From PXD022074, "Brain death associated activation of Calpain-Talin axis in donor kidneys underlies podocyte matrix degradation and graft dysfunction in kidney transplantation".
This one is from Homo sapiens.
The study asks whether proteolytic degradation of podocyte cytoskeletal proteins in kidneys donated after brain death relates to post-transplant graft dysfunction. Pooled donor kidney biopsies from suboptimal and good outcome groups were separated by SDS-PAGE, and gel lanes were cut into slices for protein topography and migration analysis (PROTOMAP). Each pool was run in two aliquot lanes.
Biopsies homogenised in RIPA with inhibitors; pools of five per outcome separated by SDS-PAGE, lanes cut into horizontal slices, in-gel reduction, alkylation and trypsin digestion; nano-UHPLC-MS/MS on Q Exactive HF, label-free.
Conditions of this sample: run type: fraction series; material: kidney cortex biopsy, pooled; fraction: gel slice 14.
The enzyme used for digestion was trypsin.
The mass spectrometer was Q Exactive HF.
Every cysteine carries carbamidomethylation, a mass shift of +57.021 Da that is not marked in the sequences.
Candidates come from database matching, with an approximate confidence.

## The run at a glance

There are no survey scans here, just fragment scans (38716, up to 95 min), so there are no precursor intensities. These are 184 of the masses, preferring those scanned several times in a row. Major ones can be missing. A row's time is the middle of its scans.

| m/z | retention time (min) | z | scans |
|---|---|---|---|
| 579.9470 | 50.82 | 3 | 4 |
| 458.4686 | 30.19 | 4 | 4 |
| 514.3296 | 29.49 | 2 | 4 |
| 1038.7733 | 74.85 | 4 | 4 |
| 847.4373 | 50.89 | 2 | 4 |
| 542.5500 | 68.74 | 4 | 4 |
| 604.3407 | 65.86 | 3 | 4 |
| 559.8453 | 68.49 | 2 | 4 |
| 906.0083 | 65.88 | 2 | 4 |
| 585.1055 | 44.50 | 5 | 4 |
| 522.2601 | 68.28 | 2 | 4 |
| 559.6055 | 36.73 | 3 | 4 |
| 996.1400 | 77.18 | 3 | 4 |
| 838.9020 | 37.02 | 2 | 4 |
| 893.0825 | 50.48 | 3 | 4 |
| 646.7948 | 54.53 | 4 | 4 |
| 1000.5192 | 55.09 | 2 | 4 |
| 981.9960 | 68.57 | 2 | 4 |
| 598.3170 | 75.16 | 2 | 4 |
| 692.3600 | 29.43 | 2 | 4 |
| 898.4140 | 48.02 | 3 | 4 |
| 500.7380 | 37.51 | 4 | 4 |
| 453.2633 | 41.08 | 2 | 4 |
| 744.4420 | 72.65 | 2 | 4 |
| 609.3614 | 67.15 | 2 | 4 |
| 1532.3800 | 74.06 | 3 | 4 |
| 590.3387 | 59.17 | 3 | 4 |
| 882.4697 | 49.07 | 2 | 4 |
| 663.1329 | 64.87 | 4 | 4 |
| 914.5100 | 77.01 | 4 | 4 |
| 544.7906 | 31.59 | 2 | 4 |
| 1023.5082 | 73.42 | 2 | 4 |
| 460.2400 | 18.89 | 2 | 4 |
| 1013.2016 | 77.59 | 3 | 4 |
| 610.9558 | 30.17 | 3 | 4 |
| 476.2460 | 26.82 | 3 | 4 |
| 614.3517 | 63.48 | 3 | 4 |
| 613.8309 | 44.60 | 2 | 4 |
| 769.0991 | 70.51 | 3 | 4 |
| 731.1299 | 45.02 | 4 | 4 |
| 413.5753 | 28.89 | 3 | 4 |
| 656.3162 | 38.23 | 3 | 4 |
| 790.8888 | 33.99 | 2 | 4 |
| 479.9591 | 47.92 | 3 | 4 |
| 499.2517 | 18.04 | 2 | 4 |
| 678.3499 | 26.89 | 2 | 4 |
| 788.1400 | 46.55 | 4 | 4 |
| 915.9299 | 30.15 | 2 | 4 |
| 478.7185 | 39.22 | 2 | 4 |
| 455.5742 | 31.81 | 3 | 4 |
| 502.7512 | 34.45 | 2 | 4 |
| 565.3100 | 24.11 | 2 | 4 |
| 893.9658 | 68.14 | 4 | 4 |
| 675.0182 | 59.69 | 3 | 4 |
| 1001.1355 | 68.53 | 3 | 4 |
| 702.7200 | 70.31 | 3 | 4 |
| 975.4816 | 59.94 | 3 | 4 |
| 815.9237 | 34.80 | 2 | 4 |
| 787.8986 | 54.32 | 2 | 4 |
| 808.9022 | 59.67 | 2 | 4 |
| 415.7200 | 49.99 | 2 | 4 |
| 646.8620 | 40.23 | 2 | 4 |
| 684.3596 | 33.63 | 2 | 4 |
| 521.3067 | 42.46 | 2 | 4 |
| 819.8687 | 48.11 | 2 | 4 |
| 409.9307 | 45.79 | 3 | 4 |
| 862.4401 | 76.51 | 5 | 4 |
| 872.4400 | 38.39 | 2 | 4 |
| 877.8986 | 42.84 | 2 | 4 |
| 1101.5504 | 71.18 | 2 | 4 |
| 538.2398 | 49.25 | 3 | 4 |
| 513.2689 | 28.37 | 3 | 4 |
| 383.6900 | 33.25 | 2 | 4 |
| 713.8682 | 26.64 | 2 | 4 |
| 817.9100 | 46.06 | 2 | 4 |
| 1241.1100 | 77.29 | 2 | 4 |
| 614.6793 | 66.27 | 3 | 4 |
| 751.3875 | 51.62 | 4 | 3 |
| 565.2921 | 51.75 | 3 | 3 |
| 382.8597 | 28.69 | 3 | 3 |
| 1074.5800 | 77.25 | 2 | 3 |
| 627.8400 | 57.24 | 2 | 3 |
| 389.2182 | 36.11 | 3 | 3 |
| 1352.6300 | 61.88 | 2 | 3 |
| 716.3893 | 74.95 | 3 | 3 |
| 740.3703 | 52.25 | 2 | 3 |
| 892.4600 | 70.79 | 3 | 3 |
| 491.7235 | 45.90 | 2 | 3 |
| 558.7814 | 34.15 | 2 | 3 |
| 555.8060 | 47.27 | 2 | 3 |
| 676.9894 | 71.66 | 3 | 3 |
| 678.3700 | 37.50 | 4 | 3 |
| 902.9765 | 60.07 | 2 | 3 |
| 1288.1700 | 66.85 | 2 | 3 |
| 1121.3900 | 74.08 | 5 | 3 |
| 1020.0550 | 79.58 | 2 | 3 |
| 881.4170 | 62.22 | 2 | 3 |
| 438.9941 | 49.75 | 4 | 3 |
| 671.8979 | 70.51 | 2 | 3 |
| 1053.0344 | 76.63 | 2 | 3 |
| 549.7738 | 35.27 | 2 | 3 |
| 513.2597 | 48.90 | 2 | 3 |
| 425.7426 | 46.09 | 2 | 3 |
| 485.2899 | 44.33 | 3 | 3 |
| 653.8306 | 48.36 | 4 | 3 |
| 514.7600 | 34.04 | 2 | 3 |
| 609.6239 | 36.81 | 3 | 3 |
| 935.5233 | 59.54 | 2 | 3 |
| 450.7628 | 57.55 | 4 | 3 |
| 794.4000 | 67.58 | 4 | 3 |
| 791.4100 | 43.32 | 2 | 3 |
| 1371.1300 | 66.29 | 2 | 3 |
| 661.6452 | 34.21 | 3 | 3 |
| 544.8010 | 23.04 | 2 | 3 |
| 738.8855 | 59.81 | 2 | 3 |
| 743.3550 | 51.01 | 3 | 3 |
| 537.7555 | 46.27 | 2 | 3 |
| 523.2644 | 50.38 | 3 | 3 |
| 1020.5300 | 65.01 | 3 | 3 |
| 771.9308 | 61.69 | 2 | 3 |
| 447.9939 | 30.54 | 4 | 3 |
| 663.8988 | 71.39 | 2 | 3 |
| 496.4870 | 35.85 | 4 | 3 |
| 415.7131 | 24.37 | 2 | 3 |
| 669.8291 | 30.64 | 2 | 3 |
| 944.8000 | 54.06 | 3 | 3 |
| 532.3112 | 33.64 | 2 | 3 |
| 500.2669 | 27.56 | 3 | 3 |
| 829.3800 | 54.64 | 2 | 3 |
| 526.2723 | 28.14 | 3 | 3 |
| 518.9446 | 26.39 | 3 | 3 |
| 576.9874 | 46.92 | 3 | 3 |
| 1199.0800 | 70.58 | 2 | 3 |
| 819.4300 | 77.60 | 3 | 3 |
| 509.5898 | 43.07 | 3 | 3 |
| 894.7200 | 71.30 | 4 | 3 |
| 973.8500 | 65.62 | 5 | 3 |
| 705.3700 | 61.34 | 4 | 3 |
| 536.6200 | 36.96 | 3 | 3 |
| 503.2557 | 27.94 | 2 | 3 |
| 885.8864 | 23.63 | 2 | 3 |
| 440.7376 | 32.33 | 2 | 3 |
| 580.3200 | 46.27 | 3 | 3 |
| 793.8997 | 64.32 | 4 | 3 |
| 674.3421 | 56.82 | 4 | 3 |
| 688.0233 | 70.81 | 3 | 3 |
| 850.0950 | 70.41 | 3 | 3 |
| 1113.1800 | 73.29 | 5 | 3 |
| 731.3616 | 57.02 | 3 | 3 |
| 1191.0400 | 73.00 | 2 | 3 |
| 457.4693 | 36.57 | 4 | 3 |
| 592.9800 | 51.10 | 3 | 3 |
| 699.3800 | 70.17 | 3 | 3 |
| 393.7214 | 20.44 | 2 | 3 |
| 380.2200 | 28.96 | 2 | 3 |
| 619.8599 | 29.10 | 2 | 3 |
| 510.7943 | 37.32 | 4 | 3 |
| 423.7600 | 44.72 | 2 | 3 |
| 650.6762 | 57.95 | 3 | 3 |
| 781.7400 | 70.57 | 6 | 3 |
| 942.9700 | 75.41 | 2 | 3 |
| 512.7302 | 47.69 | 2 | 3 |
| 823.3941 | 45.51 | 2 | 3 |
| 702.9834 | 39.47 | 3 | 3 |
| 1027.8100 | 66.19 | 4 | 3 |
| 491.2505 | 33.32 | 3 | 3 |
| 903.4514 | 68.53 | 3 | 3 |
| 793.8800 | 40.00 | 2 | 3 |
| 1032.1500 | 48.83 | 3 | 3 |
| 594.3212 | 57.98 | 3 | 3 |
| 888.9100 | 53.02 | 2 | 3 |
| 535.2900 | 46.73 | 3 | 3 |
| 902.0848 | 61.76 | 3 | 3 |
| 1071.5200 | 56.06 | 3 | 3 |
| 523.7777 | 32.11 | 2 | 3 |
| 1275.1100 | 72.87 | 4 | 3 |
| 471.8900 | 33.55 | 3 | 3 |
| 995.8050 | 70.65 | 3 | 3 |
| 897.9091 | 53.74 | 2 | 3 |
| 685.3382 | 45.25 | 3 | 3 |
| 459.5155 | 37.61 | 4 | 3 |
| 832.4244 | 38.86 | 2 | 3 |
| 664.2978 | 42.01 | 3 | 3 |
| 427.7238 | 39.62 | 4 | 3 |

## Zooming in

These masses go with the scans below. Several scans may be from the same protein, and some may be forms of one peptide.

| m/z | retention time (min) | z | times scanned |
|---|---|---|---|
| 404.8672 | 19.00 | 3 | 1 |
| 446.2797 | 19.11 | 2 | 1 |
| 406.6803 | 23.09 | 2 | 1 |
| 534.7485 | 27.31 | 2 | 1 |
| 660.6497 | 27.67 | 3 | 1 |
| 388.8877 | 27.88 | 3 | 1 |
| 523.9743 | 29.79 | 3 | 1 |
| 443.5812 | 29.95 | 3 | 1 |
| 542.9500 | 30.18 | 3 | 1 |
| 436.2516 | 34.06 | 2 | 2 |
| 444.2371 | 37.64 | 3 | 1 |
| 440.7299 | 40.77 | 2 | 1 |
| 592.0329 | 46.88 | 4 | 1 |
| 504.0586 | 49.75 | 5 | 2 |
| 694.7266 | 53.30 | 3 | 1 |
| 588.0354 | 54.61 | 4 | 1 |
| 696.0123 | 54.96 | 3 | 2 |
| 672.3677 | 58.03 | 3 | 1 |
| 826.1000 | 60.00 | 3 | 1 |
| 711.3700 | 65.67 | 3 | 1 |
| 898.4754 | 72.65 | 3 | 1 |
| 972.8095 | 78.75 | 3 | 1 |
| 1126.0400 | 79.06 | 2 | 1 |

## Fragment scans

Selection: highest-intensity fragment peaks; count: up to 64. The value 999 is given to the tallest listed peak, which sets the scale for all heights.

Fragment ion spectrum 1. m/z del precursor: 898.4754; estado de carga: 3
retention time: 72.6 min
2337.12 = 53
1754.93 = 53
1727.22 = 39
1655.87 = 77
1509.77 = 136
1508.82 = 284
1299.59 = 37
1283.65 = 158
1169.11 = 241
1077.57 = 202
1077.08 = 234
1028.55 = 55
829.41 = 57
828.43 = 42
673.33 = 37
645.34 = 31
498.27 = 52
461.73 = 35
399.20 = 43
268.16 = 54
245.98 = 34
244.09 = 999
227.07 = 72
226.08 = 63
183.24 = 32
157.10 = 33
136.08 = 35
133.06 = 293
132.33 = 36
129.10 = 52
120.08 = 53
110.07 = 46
Fragment matches:
673.33	y5
1283.65	y11
1508.82	y13 +PK
1655.87	y14 +F
828.43	y14(2+)
1754.93	y15 +V
1028.55	y18(2+) +GLM
1077.08	y19(2+) +P
1169.11	y21(2+) +PS
244.09	b2 +DQ
226.08	b2-H2O
227.07	b2-NH3
268.16	internal PGL
399.20	internal PGLM
498.27	internal PGLMV
645.34	internal PGLMVF
120.08	F immonium
136.08	Y immonium
Candidates:
1. DQIPSPGLMVFPKPVTALEYTFSR (90%)
From: Sodium/potassium-transporting ATPase subunit beta-3 (ATP1B3, P54709)

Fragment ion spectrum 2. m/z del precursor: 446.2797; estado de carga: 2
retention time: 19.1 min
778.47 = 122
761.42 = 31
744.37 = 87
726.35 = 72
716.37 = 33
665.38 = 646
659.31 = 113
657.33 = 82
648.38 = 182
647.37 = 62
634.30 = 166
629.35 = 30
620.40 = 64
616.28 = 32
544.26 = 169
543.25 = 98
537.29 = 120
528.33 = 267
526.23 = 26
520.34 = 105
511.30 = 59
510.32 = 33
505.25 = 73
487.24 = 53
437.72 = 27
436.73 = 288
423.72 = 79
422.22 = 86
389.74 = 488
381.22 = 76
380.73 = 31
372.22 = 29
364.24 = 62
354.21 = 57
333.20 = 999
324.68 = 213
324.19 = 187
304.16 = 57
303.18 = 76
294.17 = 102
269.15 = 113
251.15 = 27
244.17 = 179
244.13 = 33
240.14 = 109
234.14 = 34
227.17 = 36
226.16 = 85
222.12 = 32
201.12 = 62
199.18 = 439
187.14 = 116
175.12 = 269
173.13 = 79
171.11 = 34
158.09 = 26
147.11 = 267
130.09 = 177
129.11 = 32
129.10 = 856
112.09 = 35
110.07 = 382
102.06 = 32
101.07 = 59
Fragment matches:
147.11	y1 +K
244.17	y2 +P
372.22	y3 +Q
528.33	y4 +R
665.38	y5 +H
333.20	y5(2+)
778.47	y6 +L
389.74	y6(2+)
227.17	b2 +LL
364.24	b3 +H
520.34	b4 +R
129.10	y1-H2O
130.09	y1-NH3
226.16	y2-H2O
354.21	y3-H2O
510.32	y4-H2O
511.30	y4-NH3
324.68	y5-NH3(2+)
381.22	y6-NH3(2+)
199.18	a2
251.15	internal LH
294.17	internal HR
422.22	internal HRQ
101.07	Q immonium
110.07	H immonium
112.09	R-NH3 immonium
129.11	R immonium
Candidates:
1. LLHRQPK (99%)
From: Eukaryotic translation initiation factor 2 subunit 2 (EIF2S2, P20042)

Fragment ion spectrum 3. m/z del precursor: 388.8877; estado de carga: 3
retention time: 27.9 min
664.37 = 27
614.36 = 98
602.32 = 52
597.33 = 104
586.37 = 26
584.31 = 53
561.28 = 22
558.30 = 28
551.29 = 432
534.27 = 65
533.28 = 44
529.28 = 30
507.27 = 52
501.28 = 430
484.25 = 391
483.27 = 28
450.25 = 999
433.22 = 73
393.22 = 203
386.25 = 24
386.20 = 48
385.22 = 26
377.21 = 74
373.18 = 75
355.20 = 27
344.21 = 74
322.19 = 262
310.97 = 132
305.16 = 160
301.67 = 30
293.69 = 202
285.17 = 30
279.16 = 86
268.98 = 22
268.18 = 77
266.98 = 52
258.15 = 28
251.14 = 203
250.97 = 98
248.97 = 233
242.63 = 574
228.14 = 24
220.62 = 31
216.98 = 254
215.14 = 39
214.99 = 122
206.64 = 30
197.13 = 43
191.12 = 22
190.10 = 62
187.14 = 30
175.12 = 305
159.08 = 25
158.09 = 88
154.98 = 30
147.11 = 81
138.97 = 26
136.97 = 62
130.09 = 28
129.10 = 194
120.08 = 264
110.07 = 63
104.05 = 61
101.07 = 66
Fragment matches:
175.12	y1 +R
322.19	y2 +F
393.22	y3 +A
450.25	y4 +G
551.29	y5 +T
664.37	y6 +L
386.25	b3 +KRT
501.28	b4 +D
251.14	b4(2+)
614.36	b5 +L
158.09	y1-NH3
305.16	y2-NH3
433.22	y4-NH3
533.28	y5-H2O
534.27	y5-NH3
268.18	b2-NH3
483.27	b4-H2O
484.25	b4-NH3
242.63	b4-NH3(2+)
597.33	b5-NH3
586.37	a5
159.08	internal TG
373.18	internal RTD
120.08	F immonium
Candidates:
1. KRTDLTGAFR (99%)
From: Aromatic-L-amino-acid decarboxylase (DDC, P20711)

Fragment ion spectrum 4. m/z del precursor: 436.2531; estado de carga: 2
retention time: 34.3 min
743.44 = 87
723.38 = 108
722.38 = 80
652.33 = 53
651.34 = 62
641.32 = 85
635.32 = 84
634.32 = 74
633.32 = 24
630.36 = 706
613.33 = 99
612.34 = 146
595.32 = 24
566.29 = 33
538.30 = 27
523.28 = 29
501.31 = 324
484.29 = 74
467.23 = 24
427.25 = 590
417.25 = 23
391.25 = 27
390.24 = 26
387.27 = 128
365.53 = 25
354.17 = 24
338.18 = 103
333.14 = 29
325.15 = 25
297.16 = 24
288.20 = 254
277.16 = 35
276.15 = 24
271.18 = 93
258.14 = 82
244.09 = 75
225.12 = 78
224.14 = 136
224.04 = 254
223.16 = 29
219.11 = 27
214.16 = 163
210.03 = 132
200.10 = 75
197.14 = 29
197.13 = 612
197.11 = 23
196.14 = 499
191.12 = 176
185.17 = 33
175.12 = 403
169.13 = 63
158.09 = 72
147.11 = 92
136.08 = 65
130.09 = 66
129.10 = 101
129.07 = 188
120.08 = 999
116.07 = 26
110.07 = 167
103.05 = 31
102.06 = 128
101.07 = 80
Fragment matches:
175.12	y1 +R
288.20	y2 +L
387.27	y3 +V
501.31	y4 +N
630.36	y5 +E
743.44	y6 +I
158.09	y1-NH3
271.18	y2-NH3
484.29	y4-NH3
612.34	y5-H2O
613.33	y5-NH3
224.14	b2-H2O
225.12	b2-NH3
354.17	b3-NH3
467.23	b4-H2O
566.29	b5-H2O
101.07	a1
214.16	a2
427.25	precursor-H2O(2+)
244.09	internal EN
102.06	E immonium
Candidates:
1. QIENVLR (99%)
From: Eukaryotic translation initiation factor 2 subunit 2 (EIF2S2, P20042)

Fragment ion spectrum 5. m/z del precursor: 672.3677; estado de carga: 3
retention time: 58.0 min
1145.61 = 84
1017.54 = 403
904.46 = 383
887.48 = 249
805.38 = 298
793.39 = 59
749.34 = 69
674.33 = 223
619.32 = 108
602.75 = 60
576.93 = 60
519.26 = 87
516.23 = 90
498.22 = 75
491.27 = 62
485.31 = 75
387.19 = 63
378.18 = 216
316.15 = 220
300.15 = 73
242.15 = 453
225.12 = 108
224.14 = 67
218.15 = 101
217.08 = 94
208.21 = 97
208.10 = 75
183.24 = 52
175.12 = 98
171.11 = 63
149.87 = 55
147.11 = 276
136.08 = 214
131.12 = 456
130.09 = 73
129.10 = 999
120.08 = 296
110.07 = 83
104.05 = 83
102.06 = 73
Fragment matches:
147.11	y1 +K
218.15	y2 +A
378.18	y3 +C
491.27	y4 +L
619.32	y5 +Q
805.38	y7 +AD
904.46	y8 +V
1017.54	y9 +I
1145.61	y10 +K
887.48	y16(2+)
242.15	b2 +LQ
129.10	y1-H2O
130.09	y1-NH3
224.14	b2-H2O
225.12	b2-NH3
171.11	internal VA
217.08	internal SE
300.15	internal EVA
316.15	internal SEV
387.19	internal SEVA
102.06	E immonium
Candidates:
1. LQSEVAELKIVADQLCAK (99%)
From: IST1 homolog (IST1, P53990)

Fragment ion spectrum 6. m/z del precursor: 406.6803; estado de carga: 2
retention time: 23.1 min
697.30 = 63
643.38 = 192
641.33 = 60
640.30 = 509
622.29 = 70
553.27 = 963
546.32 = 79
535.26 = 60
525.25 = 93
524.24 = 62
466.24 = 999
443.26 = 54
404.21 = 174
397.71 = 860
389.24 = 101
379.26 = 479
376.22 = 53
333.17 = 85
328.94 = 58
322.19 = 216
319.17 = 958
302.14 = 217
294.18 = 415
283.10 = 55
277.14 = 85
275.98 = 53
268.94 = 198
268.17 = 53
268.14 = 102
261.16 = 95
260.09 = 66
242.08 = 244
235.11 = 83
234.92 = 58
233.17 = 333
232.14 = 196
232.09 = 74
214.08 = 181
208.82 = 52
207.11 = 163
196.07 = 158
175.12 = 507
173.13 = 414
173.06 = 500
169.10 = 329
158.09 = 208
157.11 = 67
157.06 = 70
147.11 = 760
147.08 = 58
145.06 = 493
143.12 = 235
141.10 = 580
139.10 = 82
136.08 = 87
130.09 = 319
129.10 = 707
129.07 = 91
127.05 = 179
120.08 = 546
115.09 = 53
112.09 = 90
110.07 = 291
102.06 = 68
Fragment matches:
175.12	y1 +R
232.14	y2 +G
319.17	y3 +S
466.24	y4 +F
553.27	y5 +S
277.14	y5(2+)
640.30	y6 +S
173.06	b2 +DG
260.09	b3 +S
157.11	y1-H2O
158.09	y1-NH3
302.14	y3-NH3
535.26	y5-H2O
268.14	y5-H2O(2+)
622.29	y6-H2O
242.08	b3-H2O
145.06	a2
232.09	a3
207.11	internal SF-CO
235.11	internal SF
112.09	R-NH3 immonium
120.08	F immonium
Candidates:
1. DGSSFSGR (99%)
From: Adipocyte plasma membrane-associated protein (APMAP, Q9HDC9)

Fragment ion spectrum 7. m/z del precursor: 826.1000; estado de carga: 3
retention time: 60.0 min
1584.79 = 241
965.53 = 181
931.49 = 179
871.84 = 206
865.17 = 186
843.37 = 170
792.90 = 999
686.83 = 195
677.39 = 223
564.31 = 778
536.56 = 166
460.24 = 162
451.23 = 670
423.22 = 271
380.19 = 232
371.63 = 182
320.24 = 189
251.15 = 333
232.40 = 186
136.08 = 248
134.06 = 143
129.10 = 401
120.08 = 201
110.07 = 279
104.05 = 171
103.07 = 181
Fragment matches:
1584.79	y13
792.90	y13(2+)
251.15	b2 +IH
380.19	b3 +E
451.23	b4 +A
564.31	b5 +I
129.10	y1-H2O
423.22	internal PPID
110.07	H immonium
120.08	F immonium
136.08	Y immonium
Candidates:
1. IHEAIIQSPPIDYFDVFKESK (90%)
From: Damage-control phosphatase ARMT1 (ARMT1, Q9H993)

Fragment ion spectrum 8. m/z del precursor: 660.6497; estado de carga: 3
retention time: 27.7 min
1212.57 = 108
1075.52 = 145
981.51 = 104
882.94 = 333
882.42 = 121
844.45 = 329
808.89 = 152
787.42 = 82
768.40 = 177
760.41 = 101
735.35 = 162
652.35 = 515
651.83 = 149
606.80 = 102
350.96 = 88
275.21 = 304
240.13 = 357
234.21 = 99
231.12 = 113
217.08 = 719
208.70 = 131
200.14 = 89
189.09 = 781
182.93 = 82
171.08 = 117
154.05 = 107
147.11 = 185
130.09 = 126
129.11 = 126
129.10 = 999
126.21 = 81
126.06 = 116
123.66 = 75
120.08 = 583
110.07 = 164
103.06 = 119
Fragment matches:
147.11	y1 +K
275.21	y2 +K
760.41	y7
1075.52	y10 +GEE
1212.57	y11 +H
606.80	y11(2+)
735.35	y13(2+) +EK
808.89	y14(2+) +F
882.42	y15(2+) +F
217.08	b2 +SE
129.10	y1-H2O
130.09	y1-NH3
189.09	a2
110.07	H immonium
120.08	F immonium
Candidates:
1. SEFFEKHGEEGVEAEKK (99%)
From: Damage-control phosphatase ARMT1 (ARMT1, Q9H993)

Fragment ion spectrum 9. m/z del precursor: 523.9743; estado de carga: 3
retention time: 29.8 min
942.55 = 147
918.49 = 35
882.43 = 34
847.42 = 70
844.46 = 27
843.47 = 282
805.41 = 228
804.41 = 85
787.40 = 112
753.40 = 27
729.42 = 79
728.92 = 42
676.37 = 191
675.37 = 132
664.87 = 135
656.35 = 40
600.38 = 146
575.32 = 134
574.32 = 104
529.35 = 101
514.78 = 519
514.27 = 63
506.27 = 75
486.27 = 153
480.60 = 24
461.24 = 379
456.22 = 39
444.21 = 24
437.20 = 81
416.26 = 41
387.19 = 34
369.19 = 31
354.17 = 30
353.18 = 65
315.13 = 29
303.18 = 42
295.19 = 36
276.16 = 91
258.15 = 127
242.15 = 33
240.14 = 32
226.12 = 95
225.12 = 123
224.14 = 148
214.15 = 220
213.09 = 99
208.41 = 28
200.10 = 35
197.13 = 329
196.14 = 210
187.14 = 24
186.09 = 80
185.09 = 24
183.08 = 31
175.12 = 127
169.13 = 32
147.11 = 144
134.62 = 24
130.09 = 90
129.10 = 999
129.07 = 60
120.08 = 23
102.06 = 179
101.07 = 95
Fragment matches:
175.12	y1 +R
303.18	y2 +Q
416.26	y3 +L
529.35	y4 +L
600.38	y5 +A
729.42	y6 +E
843.47	y7 +N
942.55	y8 +V
664.87	y12(2+)
728.92	y13(2+) +K
656.35	y12-NH3(2+)
101.07	Q immonium
102.06	E immonium
Candidates:
1. LKGSNKVNEALLQR (99%)
From: Aromatic-L-amino-acid decarboxylase (DDC, P20711)
Likely co-fragmented peptide: QLETLGQEK, charge 2, m/z 523.28; its peaks: y1 147.11, b2 242.15, y2 276.16, y4 461.24, y5 574.32, y6 675.37, y7 804.41

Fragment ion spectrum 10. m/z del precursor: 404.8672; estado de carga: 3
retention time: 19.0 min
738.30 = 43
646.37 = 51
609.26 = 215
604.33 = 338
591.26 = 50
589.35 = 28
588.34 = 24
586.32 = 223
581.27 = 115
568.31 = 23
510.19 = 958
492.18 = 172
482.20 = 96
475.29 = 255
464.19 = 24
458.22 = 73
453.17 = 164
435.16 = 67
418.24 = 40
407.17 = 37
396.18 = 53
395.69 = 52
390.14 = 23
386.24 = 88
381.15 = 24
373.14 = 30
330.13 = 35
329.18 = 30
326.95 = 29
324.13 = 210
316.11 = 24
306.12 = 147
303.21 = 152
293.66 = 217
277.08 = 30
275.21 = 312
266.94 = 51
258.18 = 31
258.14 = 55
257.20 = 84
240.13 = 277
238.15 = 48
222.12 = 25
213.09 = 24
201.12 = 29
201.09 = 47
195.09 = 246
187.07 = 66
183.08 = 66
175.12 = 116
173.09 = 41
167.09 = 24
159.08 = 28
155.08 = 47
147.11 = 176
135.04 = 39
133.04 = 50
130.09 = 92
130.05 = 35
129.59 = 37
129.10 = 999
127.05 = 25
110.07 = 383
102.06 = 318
Fragment matches:
147.11	y1 +K
275.21	y2 +K
475.29	y4 +AE
238.15	y4(2+)
604.33	y5 +E
195.09	b2 +HG
324.13	b3 +E
453.17	b4 +E
510.19	b5 +G
609.26	b6 +V
738.30	b7 +E
129.10	y1-H2O
130.09	y1-NH3
257.20	y2-H2O
258.18	y2-NH3
129.59	y2-NH3(2+)
386.24	y3-H2O
586.32	y5-H2O
293.66	y5-H2O(2+)
306.12	b3-H2O
435.16	b4-H2O
492.18	b5-H2O
591.26	b6-H2O
167.09	a2
482.20	a5
581.27	a6
159.08	internal GE-CO
173.09	internal EA-CO
183.08	internal EA-H2O
187.07	internal GE
201.09	internal EA
240.13	internal EK-H2O
258.14	internal EK
316.11	internal GEE
329.18	internal AEK
330.13	internal EAE
373.14	internal GEEG
458.22	internal EAEK
102.06	E immonium
110.07	H immonium
Candidates:
1. HGEEGVEAEKK (99%)
From: Damage-control phosphatase ARMT1 (ARMT1, Q9H993)

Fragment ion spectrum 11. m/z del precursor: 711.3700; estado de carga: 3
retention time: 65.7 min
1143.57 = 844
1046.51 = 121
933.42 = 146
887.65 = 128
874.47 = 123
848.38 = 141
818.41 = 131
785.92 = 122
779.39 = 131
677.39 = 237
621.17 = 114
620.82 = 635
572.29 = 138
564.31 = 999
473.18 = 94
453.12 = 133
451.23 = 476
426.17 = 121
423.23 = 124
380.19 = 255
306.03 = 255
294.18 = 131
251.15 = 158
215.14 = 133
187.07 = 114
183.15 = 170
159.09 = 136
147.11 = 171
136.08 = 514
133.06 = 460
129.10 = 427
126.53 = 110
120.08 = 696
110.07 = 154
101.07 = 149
Relative to scan 7, the neutral mass is about 344.19 Da lighter. Recurring here: scan 7's b2, b3, b4 and b5. Moved by the same mass, divided by the ion's charge: that scan's y13(2+) to 620.82 (y10(2+) here).
Fragment matches:
147.11	y1 +K
294.18	y2 +F
818.41	y6
933.42	y7 +D
1046.51	y8 +I
1143.57	y9 +P
572.29	y9(2+)
620.82	y10(2+) +P
251.15	b2 +IH
380.19	b3 +E
451.23	b4 +A
564.31	b5 +I
677.39	b6 +I
129.10	y1-H2O
874.47	b8-H2O
423.23	a4
101.07	Q immonium
110.07	H immonium
120.08	F immonium
136.08	Y immonium
Candidates:
1. IHEAIIQSPPIDYFDVFK (90%)
From: Damage-control phosphatase ARMT1 (ARMT1, Q9H993)

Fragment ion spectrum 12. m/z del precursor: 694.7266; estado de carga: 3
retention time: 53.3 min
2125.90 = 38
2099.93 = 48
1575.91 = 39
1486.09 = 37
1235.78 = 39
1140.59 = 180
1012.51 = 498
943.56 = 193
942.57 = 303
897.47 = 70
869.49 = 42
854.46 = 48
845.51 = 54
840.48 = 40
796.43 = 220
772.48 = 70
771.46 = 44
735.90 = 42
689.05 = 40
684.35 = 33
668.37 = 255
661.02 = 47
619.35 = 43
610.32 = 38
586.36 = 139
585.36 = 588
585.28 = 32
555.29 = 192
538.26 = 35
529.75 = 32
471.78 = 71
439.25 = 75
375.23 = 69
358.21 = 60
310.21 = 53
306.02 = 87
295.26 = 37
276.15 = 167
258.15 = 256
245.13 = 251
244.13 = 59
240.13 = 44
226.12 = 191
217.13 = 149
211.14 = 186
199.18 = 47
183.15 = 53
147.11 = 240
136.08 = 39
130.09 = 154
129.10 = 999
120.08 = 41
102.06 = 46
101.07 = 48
Fragment matches:
147.11	y1 +K
276.15	y2 +E
375.23	y3 +V
585.36	y5 +PL
845.51	y7 +FI
942.57	y8 +P
471.78	y8(2+)
555.29	b4
668.37	b5 +L
796.43	b6 +Q
897.47	b7 +T
1012.51	b8 +D
1140.59	b9 +K
854.46	b14(2+)
129.10	y1-H2O
130.09	y1-NH3
258.15	y2-H2O
538.26	b4-NH3
610.32	b10-H2O(2+)
684.35	b11-NH3(2+)
869.49	a7
689.05	precursor-NH3(3+)
183.15	internal IP-CO
211.14	internal IP
217.13	internal PF-CO
244.13	internal DK
245.13	internal PF
310.21	internal PLV
358.21	internal PFI
439.25	internal PLVE
101.07	Q immonium
102.06	E immonium
120.08	F immonium
Candidates:
1. (ac)-LRNELQTDKPFIPLVEK (85%)
From: Damage-control phosphatase ARMT1 (ARMT1, Q9H993)

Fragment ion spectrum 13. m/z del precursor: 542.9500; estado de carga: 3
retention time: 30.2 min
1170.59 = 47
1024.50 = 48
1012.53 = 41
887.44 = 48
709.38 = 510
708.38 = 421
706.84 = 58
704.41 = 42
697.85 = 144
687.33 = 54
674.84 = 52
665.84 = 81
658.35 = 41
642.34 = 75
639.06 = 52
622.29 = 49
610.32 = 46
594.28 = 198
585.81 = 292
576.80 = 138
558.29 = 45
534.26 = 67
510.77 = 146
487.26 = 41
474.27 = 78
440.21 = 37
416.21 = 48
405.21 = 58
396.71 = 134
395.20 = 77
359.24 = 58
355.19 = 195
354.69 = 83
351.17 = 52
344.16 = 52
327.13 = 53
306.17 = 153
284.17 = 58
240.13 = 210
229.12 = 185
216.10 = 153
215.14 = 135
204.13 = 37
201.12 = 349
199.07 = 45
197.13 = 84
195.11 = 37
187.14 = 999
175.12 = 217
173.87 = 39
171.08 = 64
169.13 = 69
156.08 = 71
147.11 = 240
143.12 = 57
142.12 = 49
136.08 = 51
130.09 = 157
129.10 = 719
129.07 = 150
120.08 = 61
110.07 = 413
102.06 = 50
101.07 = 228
Fragment matches:
147.11	y1 +K
284.17	y2 +H
1012.53	y8
1170.59	y10 +GT
585.81	y10(2+)
642.34	y11(2+) +I
216.10	b2 +TN
344.16	b3 +Q
129.10	y1-H2O
130.09	y1-NH3
576.80	y10-H2O(2+)
697.85	y12-NH3(2+)
199.07	b2-NH3
327.13	b3-NH3
440.21	b4-NH3
101.07	Q immonium
110.07	H immonium
Candidates:
1. TNQIGTVNDRLMHK (90%)
From: IST1 homolog (IST1, P53990)

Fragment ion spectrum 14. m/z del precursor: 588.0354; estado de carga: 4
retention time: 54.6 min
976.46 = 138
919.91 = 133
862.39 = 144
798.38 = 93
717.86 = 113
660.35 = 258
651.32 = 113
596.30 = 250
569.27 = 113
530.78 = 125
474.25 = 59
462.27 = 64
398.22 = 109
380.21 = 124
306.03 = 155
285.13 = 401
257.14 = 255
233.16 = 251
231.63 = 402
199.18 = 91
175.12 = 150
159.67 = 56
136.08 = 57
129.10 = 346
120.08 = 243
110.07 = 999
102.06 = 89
Fragment matches:
175.12	y1 +R
462.27	y3 +MR
231.63	y3(2+)
474.25	y7(2+)
530.78	y8(2+) +L
596.30	y9(2+) +M
660.35	y10(2+) +K
717.86	y11(2+) +D
862.39	y13(2+) +EC
919.91	y14(2+) +D
976.46	y15(2+) +L
651.32	y15(3+)
285.13	b2 +HF
398.22	b3 +I
380.21	b3-H2O
257.14	a2
102.06	E immonium
110.07	H immonium
120.08	F immonium
Candidates:
1. HFILDECDKMLEQLDMRR (99%)
From: Spliceosome RNA helicase DDX39B (DDX39B, Q13838)

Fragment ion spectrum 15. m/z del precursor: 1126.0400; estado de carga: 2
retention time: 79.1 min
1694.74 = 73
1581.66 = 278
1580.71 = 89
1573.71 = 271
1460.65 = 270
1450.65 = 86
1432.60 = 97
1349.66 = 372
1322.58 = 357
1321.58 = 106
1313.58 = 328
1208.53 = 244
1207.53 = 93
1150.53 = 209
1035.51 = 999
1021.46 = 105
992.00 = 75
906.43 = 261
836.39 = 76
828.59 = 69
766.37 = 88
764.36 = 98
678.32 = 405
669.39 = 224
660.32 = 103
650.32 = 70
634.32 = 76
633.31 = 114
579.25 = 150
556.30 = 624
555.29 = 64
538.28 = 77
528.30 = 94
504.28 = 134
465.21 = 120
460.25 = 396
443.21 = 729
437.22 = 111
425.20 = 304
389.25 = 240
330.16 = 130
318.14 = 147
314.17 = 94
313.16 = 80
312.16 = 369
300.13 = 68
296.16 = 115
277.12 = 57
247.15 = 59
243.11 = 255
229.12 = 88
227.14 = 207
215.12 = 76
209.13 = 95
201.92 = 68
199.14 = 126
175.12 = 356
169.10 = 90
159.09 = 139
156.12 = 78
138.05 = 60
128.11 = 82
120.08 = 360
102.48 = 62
Fragment matches:
175.12	y1 +R
460.25	y4 +GVE
1035.51	y9
1150.53	y10 +D
1313.58	y11 +Y
1460.65	y12 +F
318.14	b3 +(ac)-AFG
465.21	b4 +F
579.25	b5 +N
678.32	b6 +V
243.11	b2-H2O
300.13	b3-H2O
660.32	b6-H2O
437.22	a4
120.08	F immonium
Candidates:
1. (ac)-AFGFNVLFYDPYLSDGVER (90%)
From: C-terminal-binding protein 1 (CTBP1, Q13363)

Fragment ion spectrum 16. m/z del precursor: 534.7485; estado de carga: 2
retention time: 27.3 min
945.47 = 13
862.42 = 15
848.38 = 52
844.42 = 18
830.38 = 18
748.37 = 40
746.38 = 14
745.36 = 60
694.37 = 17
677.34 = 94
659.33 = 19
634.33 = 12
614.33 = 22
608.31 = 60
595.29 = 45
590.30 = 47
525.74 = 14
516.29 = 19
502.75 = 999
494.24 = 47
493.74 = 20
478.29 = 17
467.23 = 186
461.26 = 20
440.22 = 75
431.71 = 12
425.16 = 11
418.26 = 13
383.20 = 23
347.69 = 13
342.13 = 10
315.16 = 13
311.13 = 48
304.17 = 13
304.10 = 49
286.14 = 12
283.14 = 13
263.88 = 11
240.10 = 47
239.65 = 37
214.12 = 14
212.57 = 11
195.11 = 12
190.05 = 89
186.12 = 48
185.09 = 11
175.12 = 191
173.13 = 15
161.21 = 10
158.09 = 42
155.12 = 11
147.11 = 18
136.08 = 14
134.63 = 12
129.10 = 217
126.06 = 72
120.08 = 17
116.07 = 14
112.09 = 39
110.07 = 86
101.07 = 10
Fragment matches:
175.12	y1 +R
478.29	y3 +FR
304.17	y4(2+) +E
694.37	y5 +S
347.69	y5(2+)
383.20	y6(2+) +A
440.22	y7(2+) +N
190.05	b1 +(ac)-M(ox)
304.10	b2 +N
158.09	y1-NH3
461.26	y3-NH3
590.30	y4-NH3
677.34	y5-NH3
748.37	y6-NH3
862.42	y7-NH3
431.71	y7-NH3(2+)
240.10	b2-CH4SO
311.13	b3-CH4SO
830.38	b7-CH4SO
502.75	precursor-CH4SO(2+)
525.74	precursor-H2O(2+)
112.09	R-NH3 immonium
120.08	F immonium
Candidates:
1. (ac)-M(ox)NASEFRR (99%)
From: Aromatic-L-amino-acid decarboxylase (DDC, P20711)

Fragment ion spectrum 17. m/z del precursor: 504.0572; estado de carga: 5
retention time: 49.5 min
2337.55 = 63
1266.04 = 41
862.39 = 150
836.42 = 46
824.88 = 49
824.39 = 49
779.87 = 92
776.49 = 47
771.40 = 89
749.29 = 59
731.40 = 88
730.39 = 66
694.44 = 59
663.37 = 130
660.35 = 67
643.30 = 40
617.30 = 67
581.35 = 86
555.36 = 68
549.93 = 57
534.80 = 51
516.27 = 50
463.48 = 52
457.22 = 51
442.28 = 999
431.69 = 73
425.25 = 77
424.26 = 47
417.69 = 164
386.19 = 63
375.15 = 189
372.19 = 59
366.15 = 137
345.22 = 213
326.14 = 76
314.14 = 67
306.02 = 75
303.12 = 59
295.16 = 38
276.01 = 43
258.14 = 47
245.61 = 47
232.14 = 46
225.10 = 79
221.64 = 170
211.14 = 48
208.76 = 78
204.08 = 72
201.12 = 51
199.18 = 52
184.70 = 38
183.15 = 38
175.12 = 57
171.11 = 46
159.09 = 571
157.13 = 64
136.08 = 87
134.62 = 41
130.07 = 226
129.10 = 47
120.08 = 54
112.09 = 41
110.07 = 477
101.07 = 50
Fragment matches:
175.12	y1 +R
232.14	y2 +G
345.22	y3 +L
442.28	y4 +P
221.64	y4(2+)
555.36	y5 +I
663.37	y10(2+)
771.40	y12(2+) +TD
225.10	b2 +HS
245.61	b4(2+) +HQ
303.12	b5(2+) +D
749.29	b7 +SG
375.15	b7(2+)
862.39	b8 +L
431.69	b8(2+)
824.39	b14(2+)
549.93	b14(3+)
424.26	y4-H2O
425.25	y4-NH3
366.15	b7-H2O(2+)
171.11	internal GL
183.15	internal IP-CO
211.14	internal IP
258.14	internal SGL
101.07	Q immonium
110.07	H immonium
112.09	R-NH3 immonium
136.08	Y immonium
159.09	W immonium
Candidates:
1. HSHQDSGLITDYRHWQIPLGR (99%)
From: Aromatic-L-amino-acid decarboxylase (DDC, P20711)

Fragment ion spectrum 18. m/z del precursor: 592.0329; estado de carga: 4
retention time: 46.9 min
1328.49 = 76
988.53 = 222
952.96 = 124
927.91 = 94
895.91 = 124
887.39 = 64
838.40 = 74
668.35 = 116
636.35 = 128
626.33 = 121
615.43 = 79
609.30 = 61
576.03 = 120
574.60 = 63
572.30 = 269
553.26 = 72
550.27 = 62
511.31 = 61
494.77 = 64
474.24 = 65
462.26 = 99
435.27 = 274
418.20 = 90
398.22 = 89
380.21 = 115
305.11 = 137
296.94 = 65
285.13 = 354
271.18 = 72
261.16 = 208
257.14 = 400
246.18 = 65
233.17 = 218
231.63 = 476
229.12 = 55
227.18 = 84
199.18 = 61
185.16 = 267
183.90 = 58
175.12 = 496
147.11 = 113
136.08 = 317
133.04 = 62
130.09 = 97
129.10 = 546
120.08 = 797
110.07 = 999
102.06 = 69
Against scan 14, this peptide measures about 15.99 Da heavier. Shared peaks include that scan's b2, b3, y1, y3, y3(2+) and y7(2+). Moved by the same mass, divided by the ion's charge: scan 14's y10(2+) to 668.35, y14(2+) to 927.91.
Fragment matches:
175.12	y1 +R
462.26	y3 +MR
231.63	y3(2+)
474.24	y7(2+)
668.35	y10(2+) +KM(ox)L
927.91	y14(2+)
285.13	b2 +HF
398.22	b3 +I
511.31	b4 +L
626.33	b5 +D
636.35	y10-CH4SO(2+)
895.91	y14-CH4SO(2+)
380.21	b3-H2O
257.14	a2
199.18	internal IL-CO
227.18	internal IL
229.12	internal LD
233.17	internal FI-CO
261.16	internal FI
102.06	E immonium
110.07	H immonium
120.08	F immonium
133.04	C(cam) immonium
Candidates:
1. HFILDECDKM(ox)LEQLDMRR (90%)
From: Spliceosome RNA helicase DDX39B (DDX39B, Q13838)

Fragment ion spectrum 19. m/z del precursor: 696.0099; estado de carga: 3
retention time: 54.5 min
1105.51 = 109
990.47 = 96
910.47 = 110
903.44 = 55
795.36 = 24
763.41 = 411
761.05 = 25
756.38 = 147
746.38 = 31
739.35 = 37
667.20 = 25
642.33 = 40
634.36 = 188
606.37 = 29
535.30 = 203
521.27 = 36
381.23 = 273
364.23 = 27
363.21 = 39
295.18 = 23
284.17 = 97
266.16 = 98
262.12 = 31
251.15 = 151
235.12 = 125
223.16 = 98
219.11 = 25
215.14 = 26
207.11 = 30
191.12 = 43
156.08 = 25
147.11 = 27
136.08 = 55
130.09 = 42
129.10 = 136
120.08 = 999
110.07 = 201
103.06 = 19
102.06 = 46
Fragment matches:
147.11	y1 +K
284.17	y2 +H
381.23	y3 +P
191.12	y3(2+)
642.33	y5 +FN
756.38	y6 +N
903.44	y7 +F
990.47	y8 +S
1105.51	y9 +D
251.15	b2 +HL
364.23	b3 +L
535.30	b5 +NG
634.36	b6 +V
763.41	b7 +E
910.47	b8 +F
129.10	y1-H2O
130.09	y1-NH3
266.16	y2-H2O
363.21	y3-H2O
739.35	y6-NH3
746.38	b7-NH3
223.16	a2
219.11	internal FA
235.12	internal PH
262.12	internal FN
102.06	E immonium
110.07	H immonium
120.08	F immonium
Candidates:
1. HLLNGVEFADSFNFNPHK (99%)
From: Aromatic-L-amino-acid decarboxylase (DDC, P20711)

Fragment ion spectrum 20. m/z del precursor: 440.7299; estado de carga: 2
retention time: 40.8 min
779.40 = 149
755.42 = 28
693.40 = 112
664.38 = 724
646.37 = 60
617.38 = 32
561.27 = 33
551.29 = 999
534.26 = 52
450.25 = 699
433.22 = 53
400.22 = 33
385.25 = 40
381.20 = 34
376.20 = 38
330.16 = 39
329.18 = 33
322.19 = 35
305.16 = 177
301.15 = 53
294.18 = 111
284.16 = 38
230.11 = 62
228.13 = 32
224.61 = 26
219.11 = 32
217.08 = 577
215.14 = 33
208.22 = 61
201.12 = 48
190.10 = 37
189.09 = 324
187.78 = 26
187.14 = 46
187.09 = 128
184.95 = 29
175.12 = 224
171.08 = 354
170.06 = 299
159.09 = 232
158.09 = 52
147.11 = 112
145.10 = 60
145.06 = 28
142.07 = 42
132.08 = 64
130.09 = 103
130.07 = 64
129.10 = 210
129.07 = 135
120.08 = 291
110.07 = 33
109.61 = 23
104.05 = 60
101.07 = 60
Relative to scan 3, this peptide measures about 284.20 Da lighter. Shared peaks include scan 3's y1, y2, y4, y5 and y6. Moved by the same mass: that scan's b4 to 217.08 (b2 here), b5 to 330.16 (b3 here).
Fragment matches:
175.12	y1 +R
322.19	y2 +F
450.25	y4 +GA
551.29	y5 +T
664.38	y6 +L
779.40	y7 +D
217.08	b2 +TD
330.16	b3 +L
158.09	y1-NH3
305.16	y2-NH3
376.20	y3-NH3
433.22	y4-NH3
534.26	y5-NH3
646.37	y6-H2O
381.20	y7-H2O(2+)
189.09	a2
101.07	internal GA-CO
129.07	internal GA
187.14	internal LT-CO
215.14	internal LT
219.11	internal AF
230.11	internal TGA
120.08	F immonium
Candidates:
1. TDLTGAFR (99%)
From: Aromatic-L-amino-acid decarboxylase (DDC, P20711)

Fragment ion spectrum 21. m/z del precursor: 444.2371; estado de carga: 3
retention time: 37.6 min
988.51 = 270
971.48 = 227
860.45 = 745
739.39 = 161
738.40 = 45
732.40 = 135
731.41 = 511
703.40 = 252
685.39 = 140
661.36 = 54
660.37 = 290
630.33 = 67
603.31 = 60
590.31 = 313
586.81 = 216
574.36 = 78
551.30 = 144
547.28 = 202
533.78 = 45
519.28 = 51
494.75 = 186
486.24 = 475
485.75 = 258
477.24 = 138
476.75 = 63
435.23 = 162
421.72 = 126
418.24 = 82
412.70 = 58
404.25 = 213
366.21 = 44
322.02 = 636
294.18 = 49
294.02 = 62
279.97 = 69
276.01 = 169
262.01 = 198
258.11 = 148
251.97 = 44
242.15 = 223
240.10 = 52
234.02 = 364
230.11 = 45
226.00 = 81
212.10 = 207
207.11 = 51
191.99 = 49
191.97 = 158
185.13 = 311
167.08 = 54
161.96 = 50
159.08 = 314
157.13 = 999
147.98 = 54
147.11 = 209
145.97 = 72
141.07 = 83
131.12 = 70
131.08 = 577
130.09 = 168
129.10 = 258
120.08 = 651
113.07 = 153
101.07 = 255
Fragment matches:
147.11	y1 +K
418.24	y3 +RD
547.28	y4 +E
660.37	y5 +L
731.41	y6 +A
366.21	y6(2+)
860.45	y7 +E
988.51	y8 +Q
494.75	y8(2+)
551.30	y9(2+) +L
586.81	y10(2+) +A
630.33	y11(2+) +S
159.08	b2 +AS
230.11	b3 +A
129.10	y1-H2O
130.09	y1-NH3
421.72	y7-H2O(2+)
971.48	y8-NH3
485.75	y8-H2O(2+)
486.24	y8-NH3(2+)
141.07	b2-H2O
212.10	b3-H2O
131.08	a2
157.13	internal AL-CO
185.13	internal AL
240.10	internal QE-H2O
242.15	internal LQ
258.11	internal QE
101.07	Q immonium
Candidates:
1. ASALQEALERDK (99%)
From: Aromatic-L-amino-acid decarboxylase (DDC, P20711)

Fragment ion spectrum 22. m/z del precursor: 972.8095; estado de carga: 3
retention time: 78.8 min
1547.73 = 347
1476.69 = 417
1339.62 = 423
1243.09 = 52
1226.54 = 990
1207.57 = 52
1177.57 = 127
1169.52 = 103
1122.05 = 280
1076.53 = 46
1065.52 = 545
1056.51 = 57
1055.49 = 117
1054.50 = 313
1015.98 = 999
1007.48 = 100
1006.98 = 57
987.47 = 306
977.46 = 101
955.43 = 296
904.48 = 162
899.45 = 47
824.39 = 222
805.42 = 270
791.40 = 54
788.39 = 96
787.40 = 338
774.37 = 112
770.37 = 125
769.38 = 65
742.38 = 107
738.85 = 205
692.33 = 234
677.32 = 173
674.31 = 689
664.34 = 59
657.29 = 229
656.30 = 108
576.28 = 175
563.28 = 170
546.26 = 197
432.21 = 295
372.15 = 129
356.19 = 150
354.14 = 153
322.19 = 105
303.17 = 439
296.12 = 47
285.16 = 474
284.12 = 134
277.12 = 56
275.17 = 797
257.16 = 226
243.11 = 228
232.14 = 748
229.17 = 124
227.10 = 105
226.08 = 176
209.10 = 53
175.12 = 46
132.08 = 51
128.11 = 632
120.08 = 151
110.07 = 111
Fragment matches:
175.12	y1 +R
232.14	y2 +G
576.28	y6
677.32	y7 +T
824.39	y8 +F
955.43	y9 +M
1054.50	y10 +V
1169.52	y11 +D
1226.54	y12 +G
1339.62	y13 +I
1476.69	y14 +H
738.85	y14(2+)
1547.73	y15 +A
774.37	y15(2+)
987.47	y19(2+)
1015.98	y20(2+) +G
1065.52	y21(2+) +V
1122.05	y22(2+) +L
303.17	b2 +(ac)-LF
432.21	b3 +E
546.26	b4 +N
674.31	b5 +Q
787.40	b6 +L
1006.98	y20-H2O(2+)
1007.48	y20-NH3(2+)
1056.51	y21-H2O(2+)
1177.57	y23-NH3(2+)
285.16	b2-H2O
656.30	b5-H2O
657.29	b5-NH3
769.38	b6-H2O
770.37	b6-NH3
128.11	a1
275.17	a2
209.10	internal AH
227.10	internal PE
243.11	internal NQ
277.12	internal FE
284.12	internal GPE
322.19	internal IAH
354.14	internal ENQ-H2O
356.19	internal NQL
372.15	internal ENQ
110.07	H immonium
120.08	F immonium
Candidates:
1. (ac)-LFENQLVGPESIAHIGDVMFTGTADGR (65%)
From: Adipocyte plasma membrane-associated protein (APMAP, Q9HDC9), if the peptide is right

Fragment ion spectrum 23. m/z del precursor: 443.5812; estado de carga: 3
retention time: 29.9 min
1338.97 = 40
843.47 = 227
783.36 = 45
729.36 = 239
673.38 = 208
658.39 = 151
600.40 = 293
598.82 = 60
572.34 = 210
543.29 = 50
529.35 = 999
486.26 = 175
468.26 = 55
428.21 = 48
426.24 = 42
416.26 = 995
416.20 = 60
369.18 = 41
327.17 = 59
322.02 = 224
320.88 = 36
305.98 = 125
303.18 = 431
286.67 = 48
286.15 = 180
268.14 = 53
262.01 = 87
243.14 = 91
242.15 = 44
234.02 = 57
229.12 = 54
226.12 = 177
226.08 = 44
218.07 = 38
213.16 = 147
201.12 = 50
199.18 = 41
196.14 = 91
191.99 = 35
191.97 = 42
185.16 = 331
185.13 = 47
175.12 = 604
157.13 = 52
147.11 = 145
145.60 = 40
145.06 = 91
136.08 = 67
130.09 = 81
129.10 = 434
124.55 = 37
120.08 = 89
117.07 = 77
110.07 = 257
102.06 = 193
Relative to scan 9, this peptide measures about 241.18 Da lighter. Recurring here: scan 9's y1, y2, y3, y4 and y7.
Fragment matches:
175.12	y1 +R
303.18	y2 +Q
416.26	y3 +L
529.35	y4 +L
843.47	y7 +NEA
145.06	b2 +GS
486.26	b5 +NKV
729.36	b7 +NE
286.15	y2-NH3
468.26	b5-H2O
783.36	b8-NH3
117.07	a2
157.13	internal AL-CO
185.13	internal AL
242.15	internal LQ
243.14	internal NK
428.21	internal NEAL
102.06	E immonium
Candidates:
1. GSNKVNEALLQR (99%)
From: Aromatic-L-amino-acid decarboxylase (DDC, P20711)

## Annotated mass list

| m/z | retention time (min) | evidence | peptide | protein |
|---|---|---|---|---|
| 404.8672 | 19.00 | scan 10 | HGEEGVEAEKK | ARMT1 |
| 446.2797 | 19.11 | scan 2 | LLHRQPK | EIF2S2 |
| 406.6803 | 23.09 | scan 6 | DGSSFSGR | APMAP |
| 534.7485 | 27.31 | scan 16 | (ac)-M(ox)NASEFRR | DDC |
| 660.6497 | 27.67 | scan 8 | SEFFEKHGEEGVEAEKK | ARMT1 |
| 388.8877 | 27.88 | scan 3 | KRTDLTGAFR | DDC |
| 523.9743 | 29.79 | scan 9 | LKGSNKVNEALLQR | DDC |
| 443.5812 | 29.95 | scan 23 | GSNKVNEALLQR | DDC |
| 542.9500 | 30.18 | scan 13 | TNQIGTVNDRLMHK | IST1 |
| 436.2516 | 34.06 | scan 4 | QIENVLR | EIF2S2 |
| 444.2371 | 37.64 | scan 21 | ASALQEALERDK | DDC |
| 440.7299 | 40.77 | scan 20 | TDLTGAFR | DDC |
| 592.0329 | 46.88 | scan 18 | HFILDECDKM(ox)LEQLDMRR | DDX39B |
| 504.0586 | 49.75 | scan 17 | HSHQDSGLITDYRHWQIPLGR | DDC |
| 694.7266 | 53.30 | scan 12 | (ac)-LRNELQTDKPFIPLVEK | ARMT1 |
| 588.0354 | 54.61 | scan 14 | HFILDECDKMLEQLDMRR | DDX39B |
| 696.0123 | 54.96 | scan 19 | HLLNGVEFADSFNFNPHK | DDC |
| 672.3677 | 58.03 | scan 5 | LQSEVAELKIVADQLCAK | IST1 |
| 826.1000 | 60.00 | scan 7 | IHEAIIQSPPIDYFDVFKESK | ARMT1 |
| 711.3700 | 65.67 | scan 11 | IHEAIIQSPPIDYFDVFK | ARMT1 |
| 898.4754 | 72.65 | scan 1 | DQIPSPGLMVFPKPVTALEYTFSR | ATP1B3 |
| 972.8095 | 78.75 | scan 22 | (ac)-LFENQLVGPESIAHIGDVMFTGTADGR (uncertain) | APMAP, if the peptide is right |
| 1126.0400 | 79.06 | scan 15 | (ac)-AFGFNVLFYDPYLSDGVER | CTBP1 |

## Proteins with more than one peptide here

- Scans 2 and 4: 2 peptides of Eukaryotic translation initiation factor 2 subunit 2 (EIF2S2, P20042). These scans cover residues 228-234 and 266-272 of its 333 residues.
- Scans 3, 9, 16, 17, 19, 20, 21 and 23: 8 peptides of Aromatic-L-amino-acid decarboxylase (DDC, P20711). These scans cover residues 1-8, 219-230, 286-303, 318-327, 335-355 and 413-426 of its 480 residues.
- Scans 5 and 13: 2 peptides of IST1 homolog (IST1, P53990). These scans cover residues 110-127 and 138-151 of its 364 residues.
- Scans 7, 8, 10, 11 and 12: 5 peptides of Damage-control phosphatase ARMT1 (ARMT1, Q9H993). These scans cover residues 41-57, 65-81 and 124-144 of its 441 residues.